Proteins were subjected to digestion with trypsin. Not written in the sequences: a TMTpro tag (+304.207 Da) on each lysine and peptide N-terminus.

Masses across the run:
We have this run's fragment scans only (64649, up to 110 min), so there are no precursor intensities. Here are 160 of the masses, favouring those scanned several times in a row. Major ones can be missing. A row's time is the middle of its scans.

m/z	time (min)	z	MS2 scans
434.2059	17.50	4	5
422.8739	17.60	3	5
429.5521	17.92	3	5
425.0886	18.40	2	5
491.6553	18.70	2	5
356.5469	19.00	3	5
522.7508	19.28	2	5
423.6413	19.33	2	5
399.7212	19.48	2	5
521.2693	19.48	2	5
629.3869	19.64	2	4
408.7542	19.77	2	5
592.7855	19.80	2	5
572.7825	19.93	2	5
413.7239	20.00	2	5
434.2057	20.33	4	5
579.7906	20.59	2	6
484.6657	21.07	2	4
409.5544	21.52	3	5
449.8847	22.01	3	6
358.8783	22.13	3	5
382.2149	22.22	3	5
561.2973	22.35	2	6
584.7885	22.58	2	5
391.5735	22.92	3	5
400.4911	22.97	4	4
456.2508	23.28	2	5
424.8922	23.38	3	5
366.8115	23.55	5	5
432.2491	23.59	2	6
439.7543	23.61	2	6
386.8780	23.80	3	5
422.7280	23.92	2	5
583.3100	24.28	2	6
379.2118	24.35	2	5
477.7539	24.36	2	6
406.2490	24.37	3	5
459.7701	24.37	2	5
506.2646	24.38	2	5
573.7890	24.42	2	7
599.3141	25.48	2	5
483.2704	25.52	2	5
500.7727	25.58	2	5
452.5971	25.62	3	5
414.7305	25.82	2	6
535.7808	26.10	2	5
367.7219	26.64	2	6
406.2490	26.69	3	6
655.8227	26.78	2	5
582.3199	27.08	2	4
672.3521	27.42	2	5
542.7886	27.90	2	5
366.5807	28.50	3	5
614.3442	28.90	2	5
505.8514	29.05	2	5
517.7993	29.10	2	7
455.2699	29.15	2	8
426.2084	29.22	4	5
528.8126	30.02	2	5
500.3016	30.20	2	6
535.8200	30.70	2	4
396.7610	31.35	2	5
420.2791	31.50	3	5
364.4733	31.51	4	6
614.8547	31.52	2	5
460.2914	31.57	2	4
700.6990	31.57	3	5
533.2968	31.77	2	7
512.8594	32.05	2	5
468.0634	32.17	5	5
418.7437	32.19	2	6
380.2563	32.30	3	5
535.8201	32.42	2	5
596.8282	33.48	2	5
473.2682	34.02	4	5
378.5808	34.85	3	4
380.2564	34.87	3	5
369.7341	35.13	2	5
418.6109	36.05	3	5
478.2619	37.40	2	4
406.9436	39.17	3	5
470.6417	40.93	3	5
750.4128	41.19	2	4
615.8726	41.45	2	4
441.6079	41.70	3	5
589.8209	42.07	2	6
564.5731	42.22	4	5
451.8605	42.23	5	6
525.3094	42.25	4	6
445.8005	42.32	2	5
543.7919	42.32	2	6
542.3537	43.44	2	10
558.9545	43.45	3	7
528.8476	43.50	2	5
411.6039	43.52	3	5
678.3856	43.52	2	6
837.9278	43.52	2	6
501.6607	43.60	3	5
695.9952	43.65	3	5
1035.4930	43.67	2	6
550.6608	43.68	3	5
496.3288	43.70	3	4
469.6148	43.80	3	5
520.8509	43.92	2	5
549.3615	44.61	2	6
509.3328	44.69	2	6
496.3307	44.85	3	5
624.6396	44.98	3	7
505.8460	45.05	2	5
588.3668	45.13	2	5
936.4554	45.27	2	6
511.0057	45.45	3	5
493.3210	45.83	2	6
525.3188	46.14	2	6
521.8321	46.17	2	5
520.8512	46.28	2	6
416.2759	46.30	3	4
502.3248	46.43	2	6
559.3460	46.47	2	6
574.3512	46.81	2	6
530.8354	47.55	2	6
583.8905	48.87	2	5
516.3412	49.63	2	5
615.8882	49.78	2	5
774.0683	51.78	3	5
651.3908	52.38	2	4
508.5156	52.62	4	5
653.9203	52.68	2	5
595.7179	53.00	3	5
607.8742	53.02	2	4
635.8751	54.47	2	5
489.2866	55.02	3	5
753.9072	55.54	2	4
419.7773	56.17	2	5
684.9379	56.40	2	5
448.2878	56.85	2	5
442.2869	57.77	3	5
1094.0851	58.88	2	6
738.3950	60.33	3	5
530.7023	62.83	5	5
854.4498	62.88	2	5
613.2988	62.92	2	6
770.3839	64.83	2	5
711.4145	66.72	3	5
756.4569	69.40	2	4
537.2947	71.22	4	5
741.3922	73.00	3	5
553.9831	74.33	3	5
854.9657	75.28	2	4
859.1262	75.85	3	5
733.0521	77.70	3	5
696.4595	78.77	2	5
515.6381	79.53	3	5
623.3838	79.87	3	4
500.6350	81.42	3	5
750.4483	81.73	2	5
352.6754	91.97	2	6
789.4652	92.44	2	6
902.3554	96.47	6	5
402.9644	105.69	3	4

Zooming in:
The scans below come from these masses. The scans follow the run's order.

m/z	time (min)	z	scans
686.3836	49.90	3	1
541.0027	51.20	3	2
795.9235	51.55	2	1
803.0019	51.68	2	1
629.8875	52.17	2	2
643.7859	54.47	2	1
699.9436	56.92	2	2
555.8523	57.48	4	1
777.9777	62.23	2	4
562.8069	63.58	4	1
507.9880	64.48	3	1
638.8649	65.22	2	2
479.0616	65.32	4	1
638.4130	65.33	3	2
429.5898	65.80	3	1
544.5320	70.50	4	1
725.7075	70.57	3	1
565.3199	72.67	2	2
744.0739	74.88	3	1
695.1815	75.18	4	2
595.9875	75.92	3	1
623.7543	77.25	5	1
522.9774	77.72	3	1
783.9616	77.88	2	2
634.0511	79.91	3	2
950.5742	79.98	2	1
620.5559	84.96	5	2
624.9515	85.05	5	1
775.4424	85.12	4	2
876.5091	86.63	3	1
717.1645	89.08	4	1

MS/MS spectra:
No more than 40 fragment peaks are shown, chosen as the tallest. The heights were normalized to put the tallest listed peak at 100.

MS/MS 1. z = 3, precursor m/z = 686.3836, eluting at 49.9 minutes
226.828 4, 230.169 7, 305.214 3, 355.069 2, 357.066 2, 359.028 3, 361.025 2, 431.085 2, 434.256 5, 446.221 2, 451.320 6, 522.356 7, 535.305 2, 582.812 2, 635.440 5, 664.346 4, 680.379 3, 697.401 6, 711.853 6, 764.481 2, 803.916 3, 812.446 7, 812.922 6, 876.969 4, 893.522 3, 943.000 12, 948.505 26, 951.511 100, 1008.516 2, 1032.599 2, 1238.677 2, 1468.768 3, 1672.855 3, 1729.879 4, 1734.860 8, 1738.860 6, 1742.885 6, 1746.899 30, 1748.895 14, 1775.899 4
Peak assignments:
451.320 y1
522.356 y2
635.440 y3
764.481 y4
893.522 y5
697.401 y10 2+
812.446 y12 2+
434.256 b1
535.305 b2
664.346 b3
1008.516 b7
582.812 b8 2+
711.853 b10 2+
803.916 b12 2+
1032.599 y6-NH3
680.379 parent-H2O 3+
305.214 intact tag
Interpretation: ETESSAVREELAK
Est. probability: 99%

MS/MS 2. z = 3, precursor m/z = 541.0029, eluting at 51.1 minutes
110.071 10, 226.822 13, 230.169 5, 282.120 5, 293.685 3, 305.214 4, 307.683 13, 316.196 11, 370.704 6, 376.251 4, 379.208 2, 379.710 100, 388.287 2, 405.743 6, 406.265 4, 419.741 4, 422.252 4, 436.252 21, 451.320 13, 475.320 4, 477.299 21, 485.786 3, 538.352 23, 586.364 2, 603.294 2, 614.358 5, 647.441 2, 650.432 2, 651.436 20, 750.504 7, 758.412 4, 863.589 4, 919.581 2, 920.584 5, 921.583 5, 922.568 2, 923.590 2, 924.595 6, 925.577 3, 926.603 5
Peak assignments: none made
Interpretation: no confident match

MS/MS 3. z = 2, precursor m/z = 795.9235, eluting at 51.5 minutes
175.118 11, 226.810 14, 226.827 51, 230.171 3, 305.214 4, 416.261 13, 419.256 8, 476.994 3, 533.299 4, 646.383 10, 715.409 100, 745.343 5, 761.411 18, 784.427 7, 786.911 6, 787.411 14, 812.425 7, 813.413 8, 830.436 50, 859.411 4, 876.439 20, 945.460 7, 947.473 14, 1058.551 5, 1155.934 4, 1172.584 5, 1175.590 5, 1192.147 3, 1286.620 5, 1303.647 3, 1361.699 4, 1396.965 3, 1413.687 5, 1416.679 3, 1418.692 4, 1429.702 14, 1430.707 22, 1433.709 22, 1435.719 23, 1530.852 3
Peak assignments:
175.118 y1
830.436 y7
945.460 y8
1058.551 y9
1172.584 y10
419.256 b1
533.299 b2
646.383 b3
761.411 b4
1303.647 b9
812.425 y7-H2O
813.413 y7-NH3
1286.620 b9-NH3
786.911 parent-H2O 2+
787.411 parent-NH3 2+
305.214 intact tag
Interpretation: NNLDNAVEELR
Est. probability: 99%

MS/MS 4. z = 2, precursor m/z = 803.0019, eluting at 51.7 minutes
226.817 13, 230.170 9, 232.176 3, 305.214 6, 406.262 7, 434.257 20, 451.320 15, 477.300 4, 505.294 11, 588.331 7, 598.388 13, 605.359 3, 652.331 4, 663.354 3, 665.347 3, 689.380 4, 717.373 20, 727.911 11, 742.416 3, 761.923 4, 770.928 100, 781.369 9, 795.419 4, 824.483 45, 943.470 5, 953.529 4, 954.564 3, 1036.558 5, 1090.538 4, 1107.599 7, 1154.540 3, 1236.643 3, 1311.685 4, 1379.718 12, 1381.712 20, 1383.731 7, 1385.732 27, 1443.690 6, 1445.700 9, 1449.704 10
Peak assignments:
451.320 y1
406.262 b1
477.300 b2
742.416 b4
954.564 b6
305.214 intact tag
Interpretation: TAHQLVLSK
Est. probability: 90%

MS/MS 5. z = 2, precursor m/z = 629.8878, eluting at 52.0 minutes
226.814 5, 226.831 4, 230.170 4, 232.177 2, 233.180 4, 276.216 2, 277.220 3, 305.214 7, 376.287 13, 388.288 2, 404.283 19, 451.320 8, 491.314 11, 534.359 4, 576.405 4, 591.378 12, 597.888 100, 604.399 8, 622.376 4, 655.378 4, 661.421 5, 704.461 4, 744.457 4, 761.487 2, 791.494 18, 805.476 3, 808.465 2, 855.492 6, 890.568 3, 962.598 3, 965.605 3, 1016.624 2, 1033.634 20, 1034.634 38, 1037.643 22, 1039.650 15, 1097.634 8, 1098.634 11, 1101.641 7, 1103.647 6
Peak assignments: none made
Interpretation: no confident match

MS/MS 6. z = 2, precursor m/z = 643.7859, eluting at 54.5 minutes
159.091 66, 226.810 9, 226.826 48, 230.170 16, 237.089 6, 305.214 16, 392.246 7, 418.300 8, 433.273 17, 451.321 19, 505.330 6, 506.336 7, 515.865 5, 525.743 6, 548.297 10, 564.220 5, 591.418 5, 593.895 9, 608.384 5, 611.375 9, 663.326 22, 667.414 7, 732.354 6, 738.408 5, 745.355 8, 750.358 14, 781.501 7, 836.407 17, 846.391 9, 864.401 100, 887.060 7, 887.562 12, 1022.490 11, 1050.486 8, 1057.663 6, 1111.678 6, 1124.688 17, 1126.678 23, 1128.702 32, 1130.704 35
Peak assignments:
237.089 y2
433.273 b1
548.297 b2
663.326 b3
750.358 b4
864.401 b5
1050.486 b6
732.354 b4-H2O
846.391 b5-H2O
836.407 a5
1022.490 a6
159.091 imm(W)
305.214 intact tag
Interpretation: QDDSNWMS
Est. probability: 99%

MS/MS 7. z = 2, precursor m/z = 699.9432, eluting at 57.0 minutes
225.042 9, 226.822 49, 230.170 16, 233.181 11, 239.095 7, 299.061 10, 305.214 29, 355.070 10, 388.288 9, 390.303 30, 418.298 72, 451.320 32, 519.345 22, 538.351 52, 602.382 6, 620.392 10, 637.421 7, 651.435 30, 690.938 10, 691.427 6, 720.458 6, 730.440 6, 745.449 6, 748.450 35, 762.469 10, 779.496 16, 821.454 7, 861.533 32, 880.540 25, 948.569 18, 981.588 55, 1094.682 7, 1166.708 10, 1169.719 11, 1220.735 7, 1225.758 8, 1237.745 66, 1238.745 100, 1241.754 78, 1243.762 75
Peak assignments:
451.320 y1
538.351 y2
651.435 y3
779.496 y4
880.540 y5
981.588 y6
418.298 b1
519.345 b2
620.392 b3
748.450 b4
861.533 b5
948.569 b6
762.469 y4-NH3
602.382 b3-H2O
730.440 b4-H2O
390.303 a1
720.458 a4
690.938 parent-H2O 2+
691.427 parent-NH3 2+
305.214 intact tag
Interpretation: ITTQLSK
Est. probability: 99%

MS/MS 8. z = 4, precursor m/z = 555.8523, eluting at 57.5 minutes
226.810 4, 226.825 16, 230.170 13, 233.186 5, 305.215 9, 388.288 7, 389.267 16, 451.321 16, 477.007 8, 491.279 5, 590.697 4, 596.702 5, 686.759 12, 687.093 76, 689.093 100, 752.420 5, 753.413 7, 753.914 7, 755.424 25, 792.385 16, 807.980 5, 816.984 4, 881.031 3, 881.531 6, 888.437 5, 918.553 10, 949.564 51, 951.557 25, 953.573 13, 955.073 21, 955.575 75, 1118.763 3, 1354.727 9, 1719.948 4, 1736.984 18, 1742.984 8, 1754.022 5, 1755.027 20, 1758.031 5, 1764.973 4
Peak assignments:
451.321 y1
477.007 y4 3+
491.279 b2
792.385 b4
590.697 b7 3+
305.215 intact tag
Interpretation: GEWDKIKK
Est. probability: 90%

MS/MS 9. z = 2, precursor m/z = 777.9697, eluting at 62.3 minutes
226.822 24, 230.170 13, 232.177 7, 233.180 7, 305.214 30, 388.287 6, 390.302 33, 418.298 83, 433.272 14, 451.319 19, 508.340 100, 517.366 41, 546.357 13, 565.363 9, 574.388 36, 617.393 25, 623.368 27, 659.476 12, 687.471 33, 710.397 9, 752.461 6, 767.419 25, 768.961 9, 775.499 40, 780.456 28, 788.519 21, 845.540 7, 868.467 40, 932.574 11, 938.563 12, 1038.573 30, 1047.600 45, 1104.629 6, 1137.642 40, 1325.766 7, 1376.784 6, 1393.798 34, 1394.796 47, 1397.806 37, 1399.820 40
Peak assignments:
451.319 y1
508.340 y2
623.368 y3
710.397 y4
767.419 y5
868.467 y6
1038.573 y8
1137.642 y9
418.298 b1
517.366 b2
574.388 b3
687.471 b4
788.519 b5
845.540 b6
932.574 b7
1047.600 b8
1104.629 b9
390.302 a1
659.476 a4
768.961 parent-H2O 2+
305.214 intact tag
Interpretation: IVGITGSN(deam)GK
Est. probability: 99%

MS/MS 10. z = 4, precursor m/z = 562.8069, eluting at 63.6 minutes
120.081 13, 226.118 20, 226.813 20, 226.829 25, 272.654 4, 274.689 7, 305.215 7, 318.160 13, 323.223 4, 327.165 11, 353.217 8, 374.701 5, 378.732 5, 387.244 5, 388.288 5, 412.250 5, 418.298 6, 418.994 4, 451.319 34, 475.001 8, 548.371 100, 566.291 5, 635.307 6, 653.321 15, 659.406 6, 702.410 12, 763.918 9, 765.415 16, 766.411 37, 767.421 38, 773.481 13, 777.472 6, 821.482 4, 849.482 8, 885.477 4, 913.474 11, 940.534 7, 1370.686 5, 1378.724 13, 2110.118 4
Peak assignments:
451.319 y1
548.371 y2
274.689 y2 2+
566.291 b2
653.321 b3
635.307 b3-H2O
120.081 imm(F)
305.215 intact tag
Interpretation: M(ox)NSSDSRVWGFLPK
Est. probability: 60%

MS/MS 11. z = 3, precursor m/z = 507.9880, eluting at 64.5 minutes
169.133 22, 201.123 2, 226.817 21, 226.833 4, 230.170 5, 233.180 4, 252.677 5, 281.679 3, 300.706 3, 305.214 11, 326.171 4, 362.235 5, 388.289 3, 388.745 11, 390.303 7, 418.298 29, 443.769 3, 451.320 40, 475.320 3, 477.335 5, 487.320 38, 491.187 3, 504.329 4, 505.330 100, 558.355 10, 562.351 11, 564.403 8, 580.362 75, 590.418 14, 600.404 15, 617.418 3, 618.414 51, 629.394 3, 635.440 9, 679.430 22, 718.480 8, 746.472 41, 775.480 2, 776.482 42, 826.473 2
Peak assignments:
451.320 y1
580.362 y2
679.430 y3
776.482 y4
388.745 y4 2+
418.298 b1
505.330 b2
618.414 b3
746.472 b4
562.351 y2-H2O
281.679 y2-H2O 2+
443.769 y5-H2O 2+
487.320 b2-H2O
600.404 b3-H2O
390.303 a1
477.335 a2
590.418 a3
718.480 a4
201.123 SI internal
326.171 PVE internal
305.214 intact tag
Interpretation: LSIQPVEK
Est. probability: 99%

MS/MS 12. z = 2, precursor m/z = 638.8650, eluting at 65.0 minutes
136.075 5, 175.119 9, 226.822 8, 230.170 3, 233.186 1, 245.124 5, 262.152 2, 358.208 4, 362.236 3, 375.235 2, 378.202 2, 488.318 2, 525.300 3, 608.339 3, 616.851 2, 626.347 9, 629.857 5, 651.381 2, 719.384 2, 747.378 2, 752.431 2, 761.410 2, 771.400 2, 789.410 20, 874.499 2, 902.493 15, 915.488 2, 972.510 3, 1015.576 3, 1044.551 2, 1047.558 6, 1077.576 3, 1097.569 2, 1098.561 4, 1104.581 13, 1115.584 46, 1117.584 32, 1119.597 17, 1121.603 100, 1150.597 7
Peak assignments:
175.119 y1
262.152 y2
375.235 y3
488.318 y4
651.381 y5
752.431 y6
915.488 y7
362.236 b1
525.300 b2
626.347 b3
789.410 b4
902.493 b5
1015.576 b6
245.124 y2-NH3
358.208 y3-NH3
608.339 b3-H2O
771.400 b4-H2O
761.410 a4
874.499 a5
629.857 parent-H2O 2+
378.202 TYL internal
136.075 imm(Y)
Interpretation: GYTYLLSR
Est. probability: 99%

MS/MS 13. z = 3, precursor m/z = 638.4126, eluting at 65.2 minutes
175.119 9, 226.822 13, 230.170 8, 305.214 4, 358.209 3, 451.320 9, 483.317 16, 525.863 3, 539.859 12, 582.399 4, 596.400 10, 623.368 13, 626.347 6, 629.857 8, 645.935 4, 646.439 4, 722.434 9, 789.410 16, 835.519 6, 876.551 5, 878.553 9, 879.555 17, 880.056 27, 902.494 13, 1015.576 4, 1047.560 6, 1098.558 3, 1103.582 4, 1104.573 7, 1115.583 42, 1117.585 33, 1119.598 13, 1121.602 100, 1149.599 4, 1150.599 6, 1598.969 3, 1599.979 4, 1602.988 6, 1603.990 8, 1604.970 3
Peak assignments:
451.320 y1
623.368 y3
722.434 y4
835.519 y5
483.317 b3 2+
539.859 b4 2+
596.400 b5 2+
645.935 b6 2+
305.214 intact tag
646.439 b6 2+ 13C
Interpretation: KVEIIVGDK
Est. probability: 99%
Probable second peptide in the scan: GYTYLLSR, 2+, precursor 638.87. Ions: y1 175.119, b3 626.347, b4 789.410, b5 902.494, b6 1015.576

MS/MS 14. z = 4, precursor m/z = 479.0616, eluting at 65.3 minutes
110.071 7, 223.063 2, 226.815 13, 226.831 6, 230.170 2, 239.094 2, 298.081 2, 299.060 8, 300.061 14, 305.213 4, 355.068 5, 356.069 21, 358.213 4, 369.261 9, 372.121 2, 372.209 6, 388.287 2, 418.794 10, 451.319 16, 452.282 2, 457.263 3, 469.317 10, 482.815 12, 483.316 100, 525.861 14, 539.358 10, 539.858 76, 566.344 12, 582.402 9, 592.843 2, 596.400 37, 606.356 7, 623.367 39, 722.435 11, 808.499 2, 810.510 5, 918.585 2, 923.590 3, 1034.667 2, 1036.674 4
The same neutral mass as scan 13, at another charge and at about the same time. Recurring here: scan 13's b3 2+, b4 2+, b5 2+, y1, y3 and y4.
Peak assignments:
451.319 y1
566.344 y2
623.367 y3
722.435 y4
369.261 b1 2+
418.794 b2 2+
483.316 b3 2+
539.858 b4 2+
596.400 b5 2+
305.213 intact tag
Interpretation: KVEIIVGDK
Est. probability: 99%

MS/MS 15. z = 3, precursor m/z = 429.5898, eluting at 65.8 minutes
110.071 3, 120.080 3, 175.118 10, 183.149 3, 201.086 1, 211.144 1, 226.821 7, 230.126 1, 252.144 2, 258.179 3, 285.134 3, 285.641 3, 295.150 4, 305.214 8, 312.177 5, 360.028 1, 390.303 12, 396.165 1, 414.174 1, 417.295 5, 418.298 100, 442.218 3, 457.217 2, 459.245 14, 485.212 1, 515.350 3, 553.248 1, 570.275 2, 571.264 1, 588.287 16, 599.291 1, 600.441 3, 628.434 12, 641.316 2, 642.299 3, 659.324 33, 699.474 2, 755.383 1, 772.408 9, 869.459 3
Peak assignments:
175.118 y1
312.177 y2
459.245 y3
230.126 y3 2+
588.287 y4
659.324 y5
772.408 y6
869.459 y7
418.298 b1
515.350 b2
628.434 b3
699.474 b4
295.150 y2-NH3
442.218 y3-NH3
570.275 y4-H2O
571.264 y4-NH3
285.641 y4-H2O 2+
641.316 y5-H2O
642.299 y5-NH3
755.383 y6-NH3
390.303 a1
600.441 a3
183.149 PL-CO internal
201.086 AE internal
211.144 PL internal
285.134 FH internal
396.165 EFH-H2O internal
414.174 EFH internal
485.212 AEFH internal
110.071 imm(H)
120.080 imm(F)
305.214 intact tag
Interpretation: LPLAEFHR
Est. probability: 99%

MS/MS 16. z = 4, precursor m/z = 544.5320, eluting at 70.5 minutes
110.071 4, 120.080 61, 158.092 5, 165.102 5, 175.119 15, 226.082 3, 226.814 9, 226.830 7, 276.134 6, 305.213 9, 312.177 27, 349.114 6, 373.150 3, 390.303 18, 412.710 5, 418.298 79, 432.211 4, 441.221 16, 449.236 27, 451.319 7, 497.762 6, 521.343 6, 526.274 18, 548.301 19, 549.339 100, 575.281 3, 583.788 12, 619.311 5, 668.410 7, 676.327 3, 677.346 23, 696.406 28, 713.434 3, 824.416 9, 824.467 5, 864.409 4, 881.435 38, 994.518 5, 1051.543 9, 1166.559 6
Peak assignments:
175.119 y1
312.177 y2
449.236 y3
548.301 y4
677.346 y5
824.416 y6
412.710 y6 2+
881.435 y7
441.221 y7 2+
994.518 y8
497.762 y8 2+
1051.543 y9
526.274 y9 2+
1166.559 y10
583.788 y10 2+
619.311 y11 2+
676.327 y12 2+
418.298 b1
549.339 b2
696.406 b3
824.467 b4
158.092 y1-NH3
432.211 y3-NH3
864.409 y7-NH3
390.303 a1
521.343 a2
668.410 a3
276.134 FQ internal
110.071 imm(H)
120.080 imm(F)
305.213 intact tag
Interpretation: IMFQNAN(deam)GLGFEVHHR
Est. probability: 99%

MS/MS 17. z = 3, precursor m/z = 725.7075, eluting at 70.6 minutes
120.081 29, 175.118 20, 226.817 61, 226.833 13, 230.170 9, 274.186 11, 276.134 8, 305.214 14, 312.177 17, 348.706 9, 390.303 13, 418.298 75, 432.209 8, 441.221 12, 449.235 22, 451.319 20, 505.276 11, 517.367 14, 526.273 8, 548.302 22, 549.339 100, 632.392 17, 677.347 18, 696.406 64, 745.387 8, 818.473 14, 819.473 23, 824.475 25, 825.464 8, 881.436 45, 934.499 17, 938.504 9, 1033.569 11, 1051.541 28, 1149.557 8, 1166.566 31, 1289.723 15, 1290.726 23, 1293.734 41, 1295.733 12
Same neutral mass as scan 16, at another charge and at about the same time. The peaks in common include scan 16's y3, y4, y5, y7, y7 2+, y9, y9 2+ and y10.
Peak assignments:
175.118 y1
312.177 y2
449.235 y3
548.302 y4
677.347 y5
881.436 y7
441.221 y7 2+
1051.541 y9
526.273 y9 2+
1166.566 y10
418.298 b1
549.339 b2
696.406 b3
938.504 b5
432.209 y3-NH3
390.303 a1
276.134 FQ internal
120.081 imm(F)
305.214 intact tag
Interpretation: IMFQNAN(deam)GLGFEVHHR
Est. probability: 99%

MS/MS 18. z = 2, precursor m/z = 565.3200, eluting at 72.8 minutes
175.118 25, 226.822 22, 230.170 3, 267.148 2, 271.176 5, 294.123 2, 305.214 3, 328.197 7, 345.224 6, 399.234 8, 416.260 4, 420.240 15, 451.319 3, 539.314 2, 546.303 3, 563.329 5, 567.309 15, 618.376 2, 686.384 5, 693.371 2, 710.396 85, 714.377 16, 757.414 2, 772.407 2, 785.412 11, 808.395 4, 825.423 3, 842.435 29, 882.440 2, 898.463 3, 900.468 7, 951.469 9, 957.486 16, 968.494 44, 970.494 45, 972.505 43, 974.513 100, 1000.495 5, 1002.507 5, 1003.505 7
Peak assignments:
175.118 y1
345.224 y3
416.260 y4
563.329 y5
710.396 y6
420.240 b1
567.309 b2
714.377 b3
785.412 b4
842.435 b5
271.176 y2-NH3
328.197 y3-NH3
399.234 y4-NH3
546.303 y5-NH3
693.371 y6-NH3
539.314 a2
686.384 a3
757.414 a4
305.214 intact tag
Interpretation: DFFAGIR
Est. probability: 85%
Not ruled out: DFFAGLR - 10%

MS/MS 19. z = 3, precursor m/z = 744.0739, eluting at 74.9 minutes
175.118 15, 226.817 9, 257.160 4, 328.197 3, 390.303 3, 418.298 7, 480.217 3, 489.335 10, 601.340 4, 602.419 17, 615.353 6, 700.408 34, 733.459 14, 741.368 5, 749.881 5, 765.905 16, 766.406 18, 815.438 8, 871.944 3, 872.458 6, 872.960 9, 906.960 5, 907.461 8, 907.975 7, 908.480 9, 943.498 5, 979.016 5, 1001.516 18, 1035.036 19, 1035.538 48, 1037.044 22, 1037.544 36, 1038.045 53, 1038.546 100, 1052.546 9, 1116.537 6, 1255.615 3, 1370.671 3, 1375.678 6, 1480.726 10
Peak assignments:
175.118 y1
601.340 y6
700.408 y7
815.438 y8
1001.516 y9
1116.537 y10
906.960 y16 2+
418.298 b1
489.335 b2
602.419 b3
733.459 b4
615.353 b8 2+
765.905 b10 2+
872.458 b12 2+
907.975 b13 2+
943.498 b14 2+
979.016 b15 2+
257.160 y2-NH3
328.197 y3-NH3
1255.615 y11-NH3
1480.726 y13-NH3
390.303 a1
766.406 b10 2+ 13C
872.960 b12 2+ 13C
907.461 y16 2+ 13C
908.480 b13 2+ 13C
Interpretation: LALMPQRDWDVNAAAVR
Est. probability: 99%

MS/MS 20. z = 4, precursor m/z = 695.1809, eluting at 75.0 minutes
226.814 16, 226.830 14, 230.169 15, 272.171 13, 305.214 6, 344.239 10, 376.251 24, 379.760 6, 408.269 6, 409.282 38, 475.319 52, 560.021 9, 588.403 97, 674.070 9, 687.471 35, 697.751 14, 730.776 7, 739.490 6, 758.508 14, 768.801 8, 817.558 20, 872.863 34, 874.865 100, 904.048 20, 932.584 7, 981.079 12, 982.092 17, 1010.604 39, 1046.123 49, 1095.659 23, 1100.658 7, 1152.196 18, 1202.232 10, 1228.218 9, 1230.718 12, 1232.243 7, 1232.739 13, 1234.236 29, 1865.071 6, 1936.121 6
Peak assignments:
272.171 y2
817.558 y4
409.282 y4 2+
932.584 y5
739.490 y7 2+
560.021 y9 3+
904.048 y10 2+
982.092 y12 2+
1010.604 y13 2+
674.070 y13 3+
1046.123 y14 2+
697.751 y14 3+
1095.659 y15 2+
730.776 y15 3+
1152.196 y16 2+
376.251 b1
475.319 b2
588.403 b3
687.471 b4
758.508 b5
1100.658 b9
981.079 b14 2+
305.214 intact tag
Interpretation: AVLVAGGVEAEKLDKLPR
Est. probability: 99%

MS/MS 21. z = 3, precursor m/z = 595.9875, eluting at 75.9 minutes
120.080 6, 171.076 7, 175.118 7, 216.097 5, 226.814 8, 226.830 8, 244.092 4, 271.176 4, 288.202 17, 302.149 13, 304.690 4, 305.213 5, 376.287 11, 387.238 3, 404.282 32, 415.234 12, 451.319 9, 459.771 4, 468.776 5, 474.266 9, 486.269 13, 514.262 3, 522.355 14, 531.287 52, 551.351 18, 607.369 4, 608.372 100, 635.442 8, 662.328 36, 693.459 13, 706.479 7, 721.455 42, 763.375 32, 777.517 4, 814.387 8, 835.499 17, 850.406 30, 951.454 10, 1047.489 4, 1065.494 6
Peak assignments:
175.118 y1
288.202 y2
474.266 y4
531.287 y5
662.328 y6
763.375 y7
850.406 y8
951.454 y9
1065.494 y10
404.282 b1
551.351 b2
608.372 b3
721.455 b4
835.499 b5
271.176 y2-NH3
514.262 y5-NH3
1047.489 y10-H2O
376.287 a1
693.459 a4
216.097 NT internal
244.092 GGE internal
120.080 imm(F)
305.213 intact tag
Interpretation: VFGINTSTMGGELR
Est. probability: 99%

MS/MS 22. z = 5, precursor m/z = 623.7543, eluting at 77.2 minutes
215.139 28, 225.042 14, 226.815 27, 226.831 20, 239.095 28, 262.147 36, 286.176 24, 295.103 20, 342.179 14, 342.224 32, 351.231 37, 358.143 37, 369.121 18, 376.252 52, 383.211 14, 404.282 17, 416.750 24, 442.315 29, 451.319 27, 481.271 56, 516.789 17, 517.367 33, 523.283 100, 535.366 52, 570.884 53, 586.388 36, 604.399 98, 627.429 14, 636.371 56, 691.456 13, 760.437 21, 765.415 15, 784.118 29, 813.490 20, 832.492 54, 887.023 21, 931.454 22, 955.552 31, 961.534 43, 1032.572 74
Peak assignments:
451.319 y1
442.315 y2 2+
535.366 y4 2+
570.884 y5 2+
627.429 y6 2+
691.456 y7 2+
813.490 y9 2+
887.023 y10 2+
955.552 y11 2+
760.437 y16 3+
784.118 y17 3+
376.252 b1
523.283 b2
636.371 b3
765.415 b4
931.454 b15 2+
Interpretation: AM(ox)IEAGAAAVHFEDQLASVKK
Est. probability: 75%
Not ruled out: SMIEAGAAAVHFEDQLASVKK - 20%

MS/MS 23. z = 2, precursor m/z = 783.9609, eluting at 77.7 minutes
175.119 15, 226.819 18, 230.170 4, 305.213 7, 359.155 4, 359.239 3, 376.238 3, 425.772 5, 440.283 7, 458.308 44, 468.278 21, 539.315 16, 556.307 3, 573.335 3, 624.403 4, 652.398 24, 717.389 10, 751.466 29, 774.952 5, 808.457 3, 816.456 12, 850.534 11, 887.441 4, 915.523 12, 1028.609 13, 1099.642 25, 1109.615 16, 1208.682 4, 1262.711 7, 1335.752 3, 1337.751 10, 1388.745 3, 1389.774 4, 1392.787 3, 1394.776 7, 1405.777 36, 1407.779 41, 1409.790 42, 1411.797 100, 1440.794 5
Peak assignments:
175.119 y1
359.239 y3
458.308 y4
573.335 y5
717.389 y7
816.456 y8
915.523 y9
1028.609 y10
1099.642 y11
468.278 b1
539.315 b2
652.398 b3
751.466 b4
850.534 b5
1109.615 b8
1208.682 b9
556.307 y5-NH3
440.283 a1
624.403 a3
774.952 parent-H2O 2+
359.155 VGSD internal
305.213 intact tag
Interpretation: YALVVGSDVLAR
Est. probability: 99%

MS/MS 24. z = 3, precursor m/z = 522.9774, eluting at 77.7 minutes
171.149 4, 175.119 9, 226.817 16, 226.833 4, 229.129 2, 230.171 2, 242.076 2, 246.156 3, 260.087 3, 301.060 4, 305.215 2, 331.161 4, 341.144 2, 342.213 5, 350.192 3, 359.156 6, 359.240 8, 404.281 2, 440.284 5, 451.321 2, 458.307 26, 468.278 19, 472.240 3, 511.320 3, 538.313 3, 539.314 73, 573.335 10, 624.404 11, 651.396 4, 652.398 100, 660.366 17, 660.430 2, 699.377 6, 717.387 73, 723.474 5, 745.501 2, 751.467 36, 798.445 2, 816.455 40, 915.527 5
The same neutral mass as scan 23, in a different charge state and at about the same time. Recurring here: that scan's b4, y1, y3, y4, y5, y7, y8 and y9.
Peak assignments:
175.119 y1
246.156 y2
359.240 y3
458.307 y4
573.335 y5
660.366 y6
717.387 y7
816.455 y8
915.527 y9
468.278 b1
539.314 b2
652.398 b3
751.467 b4
229.129 y2-NH3
342.213 y3-NH3
699.377 y7-H2O
350.192 y7-H2O 2+
798.445 y8-H2O
440.284 a1
511.320 a2
624.404 a3
723.474 a4
242.076 GSD-H2O internal
260.087 GSD internal
359.156 VGSD internal
305.215 intact tag
Interpretation: YALVVGSDVLAR
Est. probability: 99%

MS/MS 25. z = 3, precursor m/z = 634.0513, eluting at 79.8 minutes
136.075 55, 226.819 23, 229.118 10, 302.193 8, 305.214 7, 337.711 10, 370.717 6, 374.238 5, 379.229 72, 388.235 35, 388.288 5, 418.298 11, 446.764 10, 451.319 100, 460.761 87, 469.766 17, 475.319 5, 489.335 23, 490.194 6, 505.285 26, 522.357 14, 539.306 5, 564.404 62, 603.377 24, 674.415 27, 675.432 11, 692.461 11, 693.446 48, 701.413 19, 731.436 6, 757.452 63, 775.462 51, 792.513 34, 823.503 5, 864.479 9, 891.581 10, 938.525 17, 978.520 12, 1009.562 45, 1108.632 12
Peak assignments:
451.319 y1
564.404 y2
693.446 y3
792.513 y4
891.581 y5
418.298 b1
475.319 b2
603.377 b3
674.415 b4
775.462 b5
938.525 b6
1009.562 b7
1108.632 b8
675.432 y3-H2O
757.452 b5-H2O
229.118 VE internal
136.075 imm(Y)
305.214 intact tag
Interpretation: LGQATYAVVELK
Est. probability: 99%

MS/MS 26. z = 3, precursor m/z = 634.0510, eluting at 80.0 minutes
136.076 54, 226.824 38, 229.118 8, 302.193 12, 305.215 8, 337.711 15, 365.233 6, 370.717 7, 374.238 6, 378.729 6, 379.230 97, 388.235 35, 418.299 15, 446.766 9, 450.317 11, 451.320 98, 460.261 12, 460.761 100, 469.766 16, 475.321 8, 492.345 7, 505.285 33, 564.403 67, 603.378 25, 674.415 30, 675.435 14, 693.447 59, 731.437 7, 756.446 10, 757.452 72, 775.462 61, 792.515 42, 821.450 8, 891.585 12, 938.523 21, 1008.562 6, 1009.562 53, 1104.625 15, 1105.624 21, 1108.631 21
The same precursor as scan 25 and at about the same time. The peaks in common include scan 25's b6, b7, b8, y1, y2, y3, y4 and y5.
Peak assignments:
451.320 y1
564.403 y2
693.447 y3
792.515 y4
891.585 y5
418.299 b1
475.321 b2
603.378 b3
674.415 b4
775.462 b5
938.523 b6
1009.562 b7
1108.631 b8
675.435 y3-H2O
757.452 b5-H2O
229.118 VE internal
136.076 imm(Y)
305.215 intact tag
Interpretation: LGQATYAVVELK
Est. probability: 99%

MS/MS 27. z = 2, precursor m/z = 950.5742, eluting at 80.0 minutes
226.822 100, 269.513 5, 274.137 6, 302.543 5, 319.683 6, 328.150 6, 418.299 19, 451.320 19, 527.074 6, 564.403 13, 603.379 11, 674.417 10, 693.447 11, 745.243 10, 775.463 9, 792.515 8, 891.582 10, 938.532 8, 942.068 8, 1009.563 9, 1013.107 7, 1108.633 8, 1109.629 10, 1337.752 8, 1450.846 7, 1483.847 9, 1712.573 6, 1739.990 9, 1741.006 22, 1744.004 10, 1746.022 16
The same neutral mass as scan 25, in a different charge state and at about the same time. Shared peaks include scan 25's b6, b7, b8, y1, y2, y3, y4 and y5.
Peak assignments:
451.320 y1
564.403 y2
693.447 y3
792.515 y4
891.582 y5
418.299 b1
603.379 b3
674.417 b4
775.463 b5
938.532 b6
1009.563 b7
1108.633 b8
942.068 parent-NH3 2+
1109.629 b8 13C
Interpretation: LGQATYAVVELK
Est. probability: 99%

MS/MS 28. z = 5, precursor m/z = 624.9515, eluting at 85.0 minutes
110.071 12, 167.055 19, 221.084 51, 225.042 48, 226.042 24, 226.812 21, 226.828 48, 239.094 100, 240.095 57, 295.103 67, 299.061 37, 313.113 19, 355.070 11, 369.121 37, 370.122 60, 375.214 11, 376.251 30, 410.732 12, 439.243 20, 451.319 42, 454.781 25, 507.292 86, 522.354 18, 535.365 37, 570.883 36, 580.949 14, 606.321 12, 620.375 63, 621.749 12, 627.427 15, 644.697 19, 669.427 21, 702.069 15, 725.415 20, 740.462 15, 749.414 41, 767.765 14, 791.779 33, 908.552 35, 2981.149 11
Peak assignments:
451.319 y1
535.365 y4 2+
570.883 y5 2+
627.427 y6 2+
644.697 y11 3+
767.765 y16 3+
376.251 b1
507.292 b2
620.375 b3
749.414 b4
110.071 imm(H)
Interpretation: AMIEAGAAAVHFEDQLASVKK and a sodium ion in place of a proton (+21.982 Da), position not fixed by the fragments
Est. probability: 90%

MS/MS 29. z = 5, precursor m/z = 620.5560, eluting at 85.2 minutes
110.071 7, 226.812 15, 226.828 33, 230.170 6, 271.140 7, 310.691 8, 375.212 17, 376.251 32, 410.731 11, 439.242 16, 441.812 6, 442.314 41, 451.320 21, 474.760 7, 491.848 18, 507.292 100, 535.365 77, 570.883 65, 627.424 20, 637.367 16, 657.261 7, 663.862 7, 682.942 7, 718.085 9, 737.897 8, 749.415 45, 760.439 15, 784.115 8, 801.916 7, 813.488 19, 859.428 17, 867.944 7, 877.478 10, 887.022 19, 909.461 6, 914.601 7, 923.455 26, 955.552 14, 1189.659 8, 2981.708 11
Relative to scan 28, this peptide measures about 21.98 Da lighter. The peaks in common include that scan's b1, b2, b4, y1, y4 2+, y5 2+ and y6 2+. Shifted by that mass, divided by the ion's charge: scan 28's y11 3+ to 637.367, y16 3+ to 760.439.
Peak assignments:
451.320 y1
442.314 y2 2+
491.848 y3 2+
535.365 y4 2+
570.883 y5 2+
627.424 y6 2+
813.488 y9 2+
887.022 y10 2+
955.552 y11 2+
637.367 y11 3+
760.439 y16 3+
784.115 y17 3+
376.251 b1
507.292 b2
749.415 b4
877.478 b6
1189.659 b10
663.862 b11 2+
801.916 b13 2+
859.428 b14 2+
923.455 b15 2+
682.942 y7-NH3 2+
271.140 AGAA internal
110.071 imm(H)
Interpretation: AMIEAGAAAVHFEDQLASVKK
Est. probability: 99%

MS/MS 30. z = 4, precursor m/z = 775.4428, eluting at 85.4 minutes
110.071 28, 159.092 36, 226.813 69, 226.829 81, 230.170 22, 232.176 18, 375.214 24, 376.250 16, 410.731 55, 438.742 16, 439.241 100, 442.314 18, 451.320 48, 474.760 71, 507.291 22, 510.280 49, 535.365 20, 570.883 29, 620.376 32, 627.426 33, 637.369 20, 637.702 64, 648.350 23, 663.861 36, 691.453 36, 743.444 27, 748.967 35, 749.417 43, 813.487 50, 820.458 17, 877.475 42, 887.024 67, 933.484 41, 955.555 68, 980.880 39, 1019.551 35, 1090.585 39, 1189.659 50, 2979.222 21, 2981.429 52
The same neutral mass as scan 29, in a different charge state and at about the same time. Shared peaks include that scan's y2 2+, y4 2+, y5 2+, y6 2+, y9 2+, y10 2+, y11 2+ and y11 3+.
Peak assignments:
451.320 y1
442.314 y2 2+
535.365 y4 2+
570.883 y5 2+
627.426 y6 2+
691.453 y7 2+
748.967 y8 2+
813.487 y9 2+
887.024 y10 2+
955.555 y11 2+
637.369 y11 3+
376.250 b1
507.291 b2
620.376 b3
749.417 b4
820.458 b5
877.475 b6
1019.551 b8
1090.585 b9
1189.659 b10
663.861 b11 2+
110.071 imm(H)
Interpretation: AMIEAGAAAVHFEDQLASVKK
Est. probability: 99%

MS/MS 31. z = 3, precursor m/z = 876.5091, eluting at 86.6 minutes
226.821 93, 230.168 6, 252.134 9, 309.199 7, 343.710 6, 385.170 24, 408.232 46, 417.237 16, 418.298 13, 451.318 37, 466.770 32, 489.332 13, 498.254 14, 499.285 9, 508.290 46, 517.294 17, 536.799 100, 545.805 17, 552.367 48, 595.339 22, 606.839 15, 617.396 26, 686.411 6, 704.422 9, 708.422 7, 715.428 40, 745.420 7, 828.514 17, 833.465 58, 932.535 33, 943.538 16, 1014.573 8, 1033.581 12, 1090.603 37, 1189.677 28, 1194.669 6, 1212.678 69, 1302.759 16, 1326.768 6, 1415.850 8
Peak assignments:
451.318 y1
552.367 y2
715.428 y3
828.514 y4
943.538 y5
1014.573 y6
1212.678 y8
606.839 y8 2+
418.298 b1
489.332 b2
617.396 b3
704.422 b4
833.465 b5
932.535 b6
1033.581 b7
1090.603 b8
1189.677 b9
1302.759 b10
1415.850 b11
499.285 y6-NH3 2+
1194.669 y8-H2O
686.411 b4-H2O
385.170 PTAD internal
498.254 PTADL internal
Interpretation: LAQSEVTGVLLPTADLYTK
Est. probability: 99%

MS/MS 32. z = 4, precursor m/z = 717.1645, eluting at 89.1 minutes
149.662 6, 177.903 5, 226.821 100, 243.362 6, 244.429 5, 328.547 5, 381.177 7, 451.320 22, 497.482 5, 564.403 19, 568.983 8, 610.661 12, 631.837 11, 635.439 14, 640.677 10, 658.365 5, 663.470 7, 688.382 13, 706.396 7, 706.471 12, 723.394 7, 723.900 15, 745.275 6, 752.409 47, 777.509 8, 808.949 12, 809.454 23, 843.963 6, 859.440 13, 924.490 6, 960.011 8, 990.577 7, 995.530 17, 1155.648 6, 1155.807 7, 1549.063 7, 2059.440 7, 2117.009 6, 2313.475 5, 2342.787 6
Peak assignments:
451.320 y1
564.403 y2
635.439 y3
706.471 y4
777.509 y5
631.837 b8 2+
688.382 b9 2+
723.900 b10 2+
752.409 b11 2+
808.949 b12 2+
924.490 b15 2+
960.011 b16 2+
995.530 b17 2+
843.963 b13-NH3 2+
809.454 b12 2+ 13C
Interpretation: RLMEEEGILAGISSGAAVAAALK
Est. probability: 99%

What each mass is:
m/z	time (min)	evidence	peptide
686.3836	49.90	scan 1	ETESSAVREELAK
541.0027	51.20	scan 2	unknown
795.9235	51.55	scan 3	NNLDNAVEELR
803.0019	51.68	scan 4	TAHQLVLSK
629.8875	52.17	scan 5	unknown
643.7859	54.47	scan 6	QDDSNWMS
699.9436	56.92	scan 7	ITTQLSK
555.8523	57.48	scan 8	GEWDKIKK
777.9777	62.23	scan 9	IVGITGSN(deam)GK
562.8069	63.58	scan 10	M(ox)NSSDSRVWGFLPK (uncertain)
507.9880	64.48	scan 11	LSIQPVEK
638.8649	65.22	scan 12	GYTYLLSR
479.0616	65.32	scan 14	KVEIIVGDK
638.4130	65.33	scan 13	KVEIIVGDK
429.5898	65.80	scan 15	LPLAEFHR
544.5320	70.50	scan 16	IMFQNAN(deam)GLGFEVHHR
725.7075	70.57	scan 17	IMFQNAN(deam)GLGFEVHHR
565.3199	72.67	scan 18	DFFAGIR
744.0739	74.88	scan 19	LALMPQRDWDVNAAAVR
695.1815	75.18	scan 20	AVLVAGGVEAEKLDKLPR
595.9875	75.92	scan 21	VFGINTSTMGGELR
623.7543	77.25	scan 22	AM(ox)IEAGAAAVHFEDQLASVKK (uncertain)
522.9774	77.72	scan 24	YALVVGSDVLAR
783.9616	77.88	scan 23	YALVVGSDVLAR
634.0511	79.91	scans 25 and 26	LGQATYAVVELK
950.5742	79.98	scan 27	LGQATYAVVELK
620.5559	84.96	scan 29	AMIEAGAAAVHFEDQLASVKK
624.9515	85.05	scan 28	AMIEAGAAAVHFEDQLASVKK plus a sodium ion in place of a proton (+21.982 Da), site not determined
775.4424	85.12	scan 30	AMIEAGAAAVHFEDQLASVKK
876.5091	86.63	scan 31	LAQSEVTGVLLPTADLYTK
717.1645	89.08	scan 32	RLMEEEGILAGISSGAAVAAALK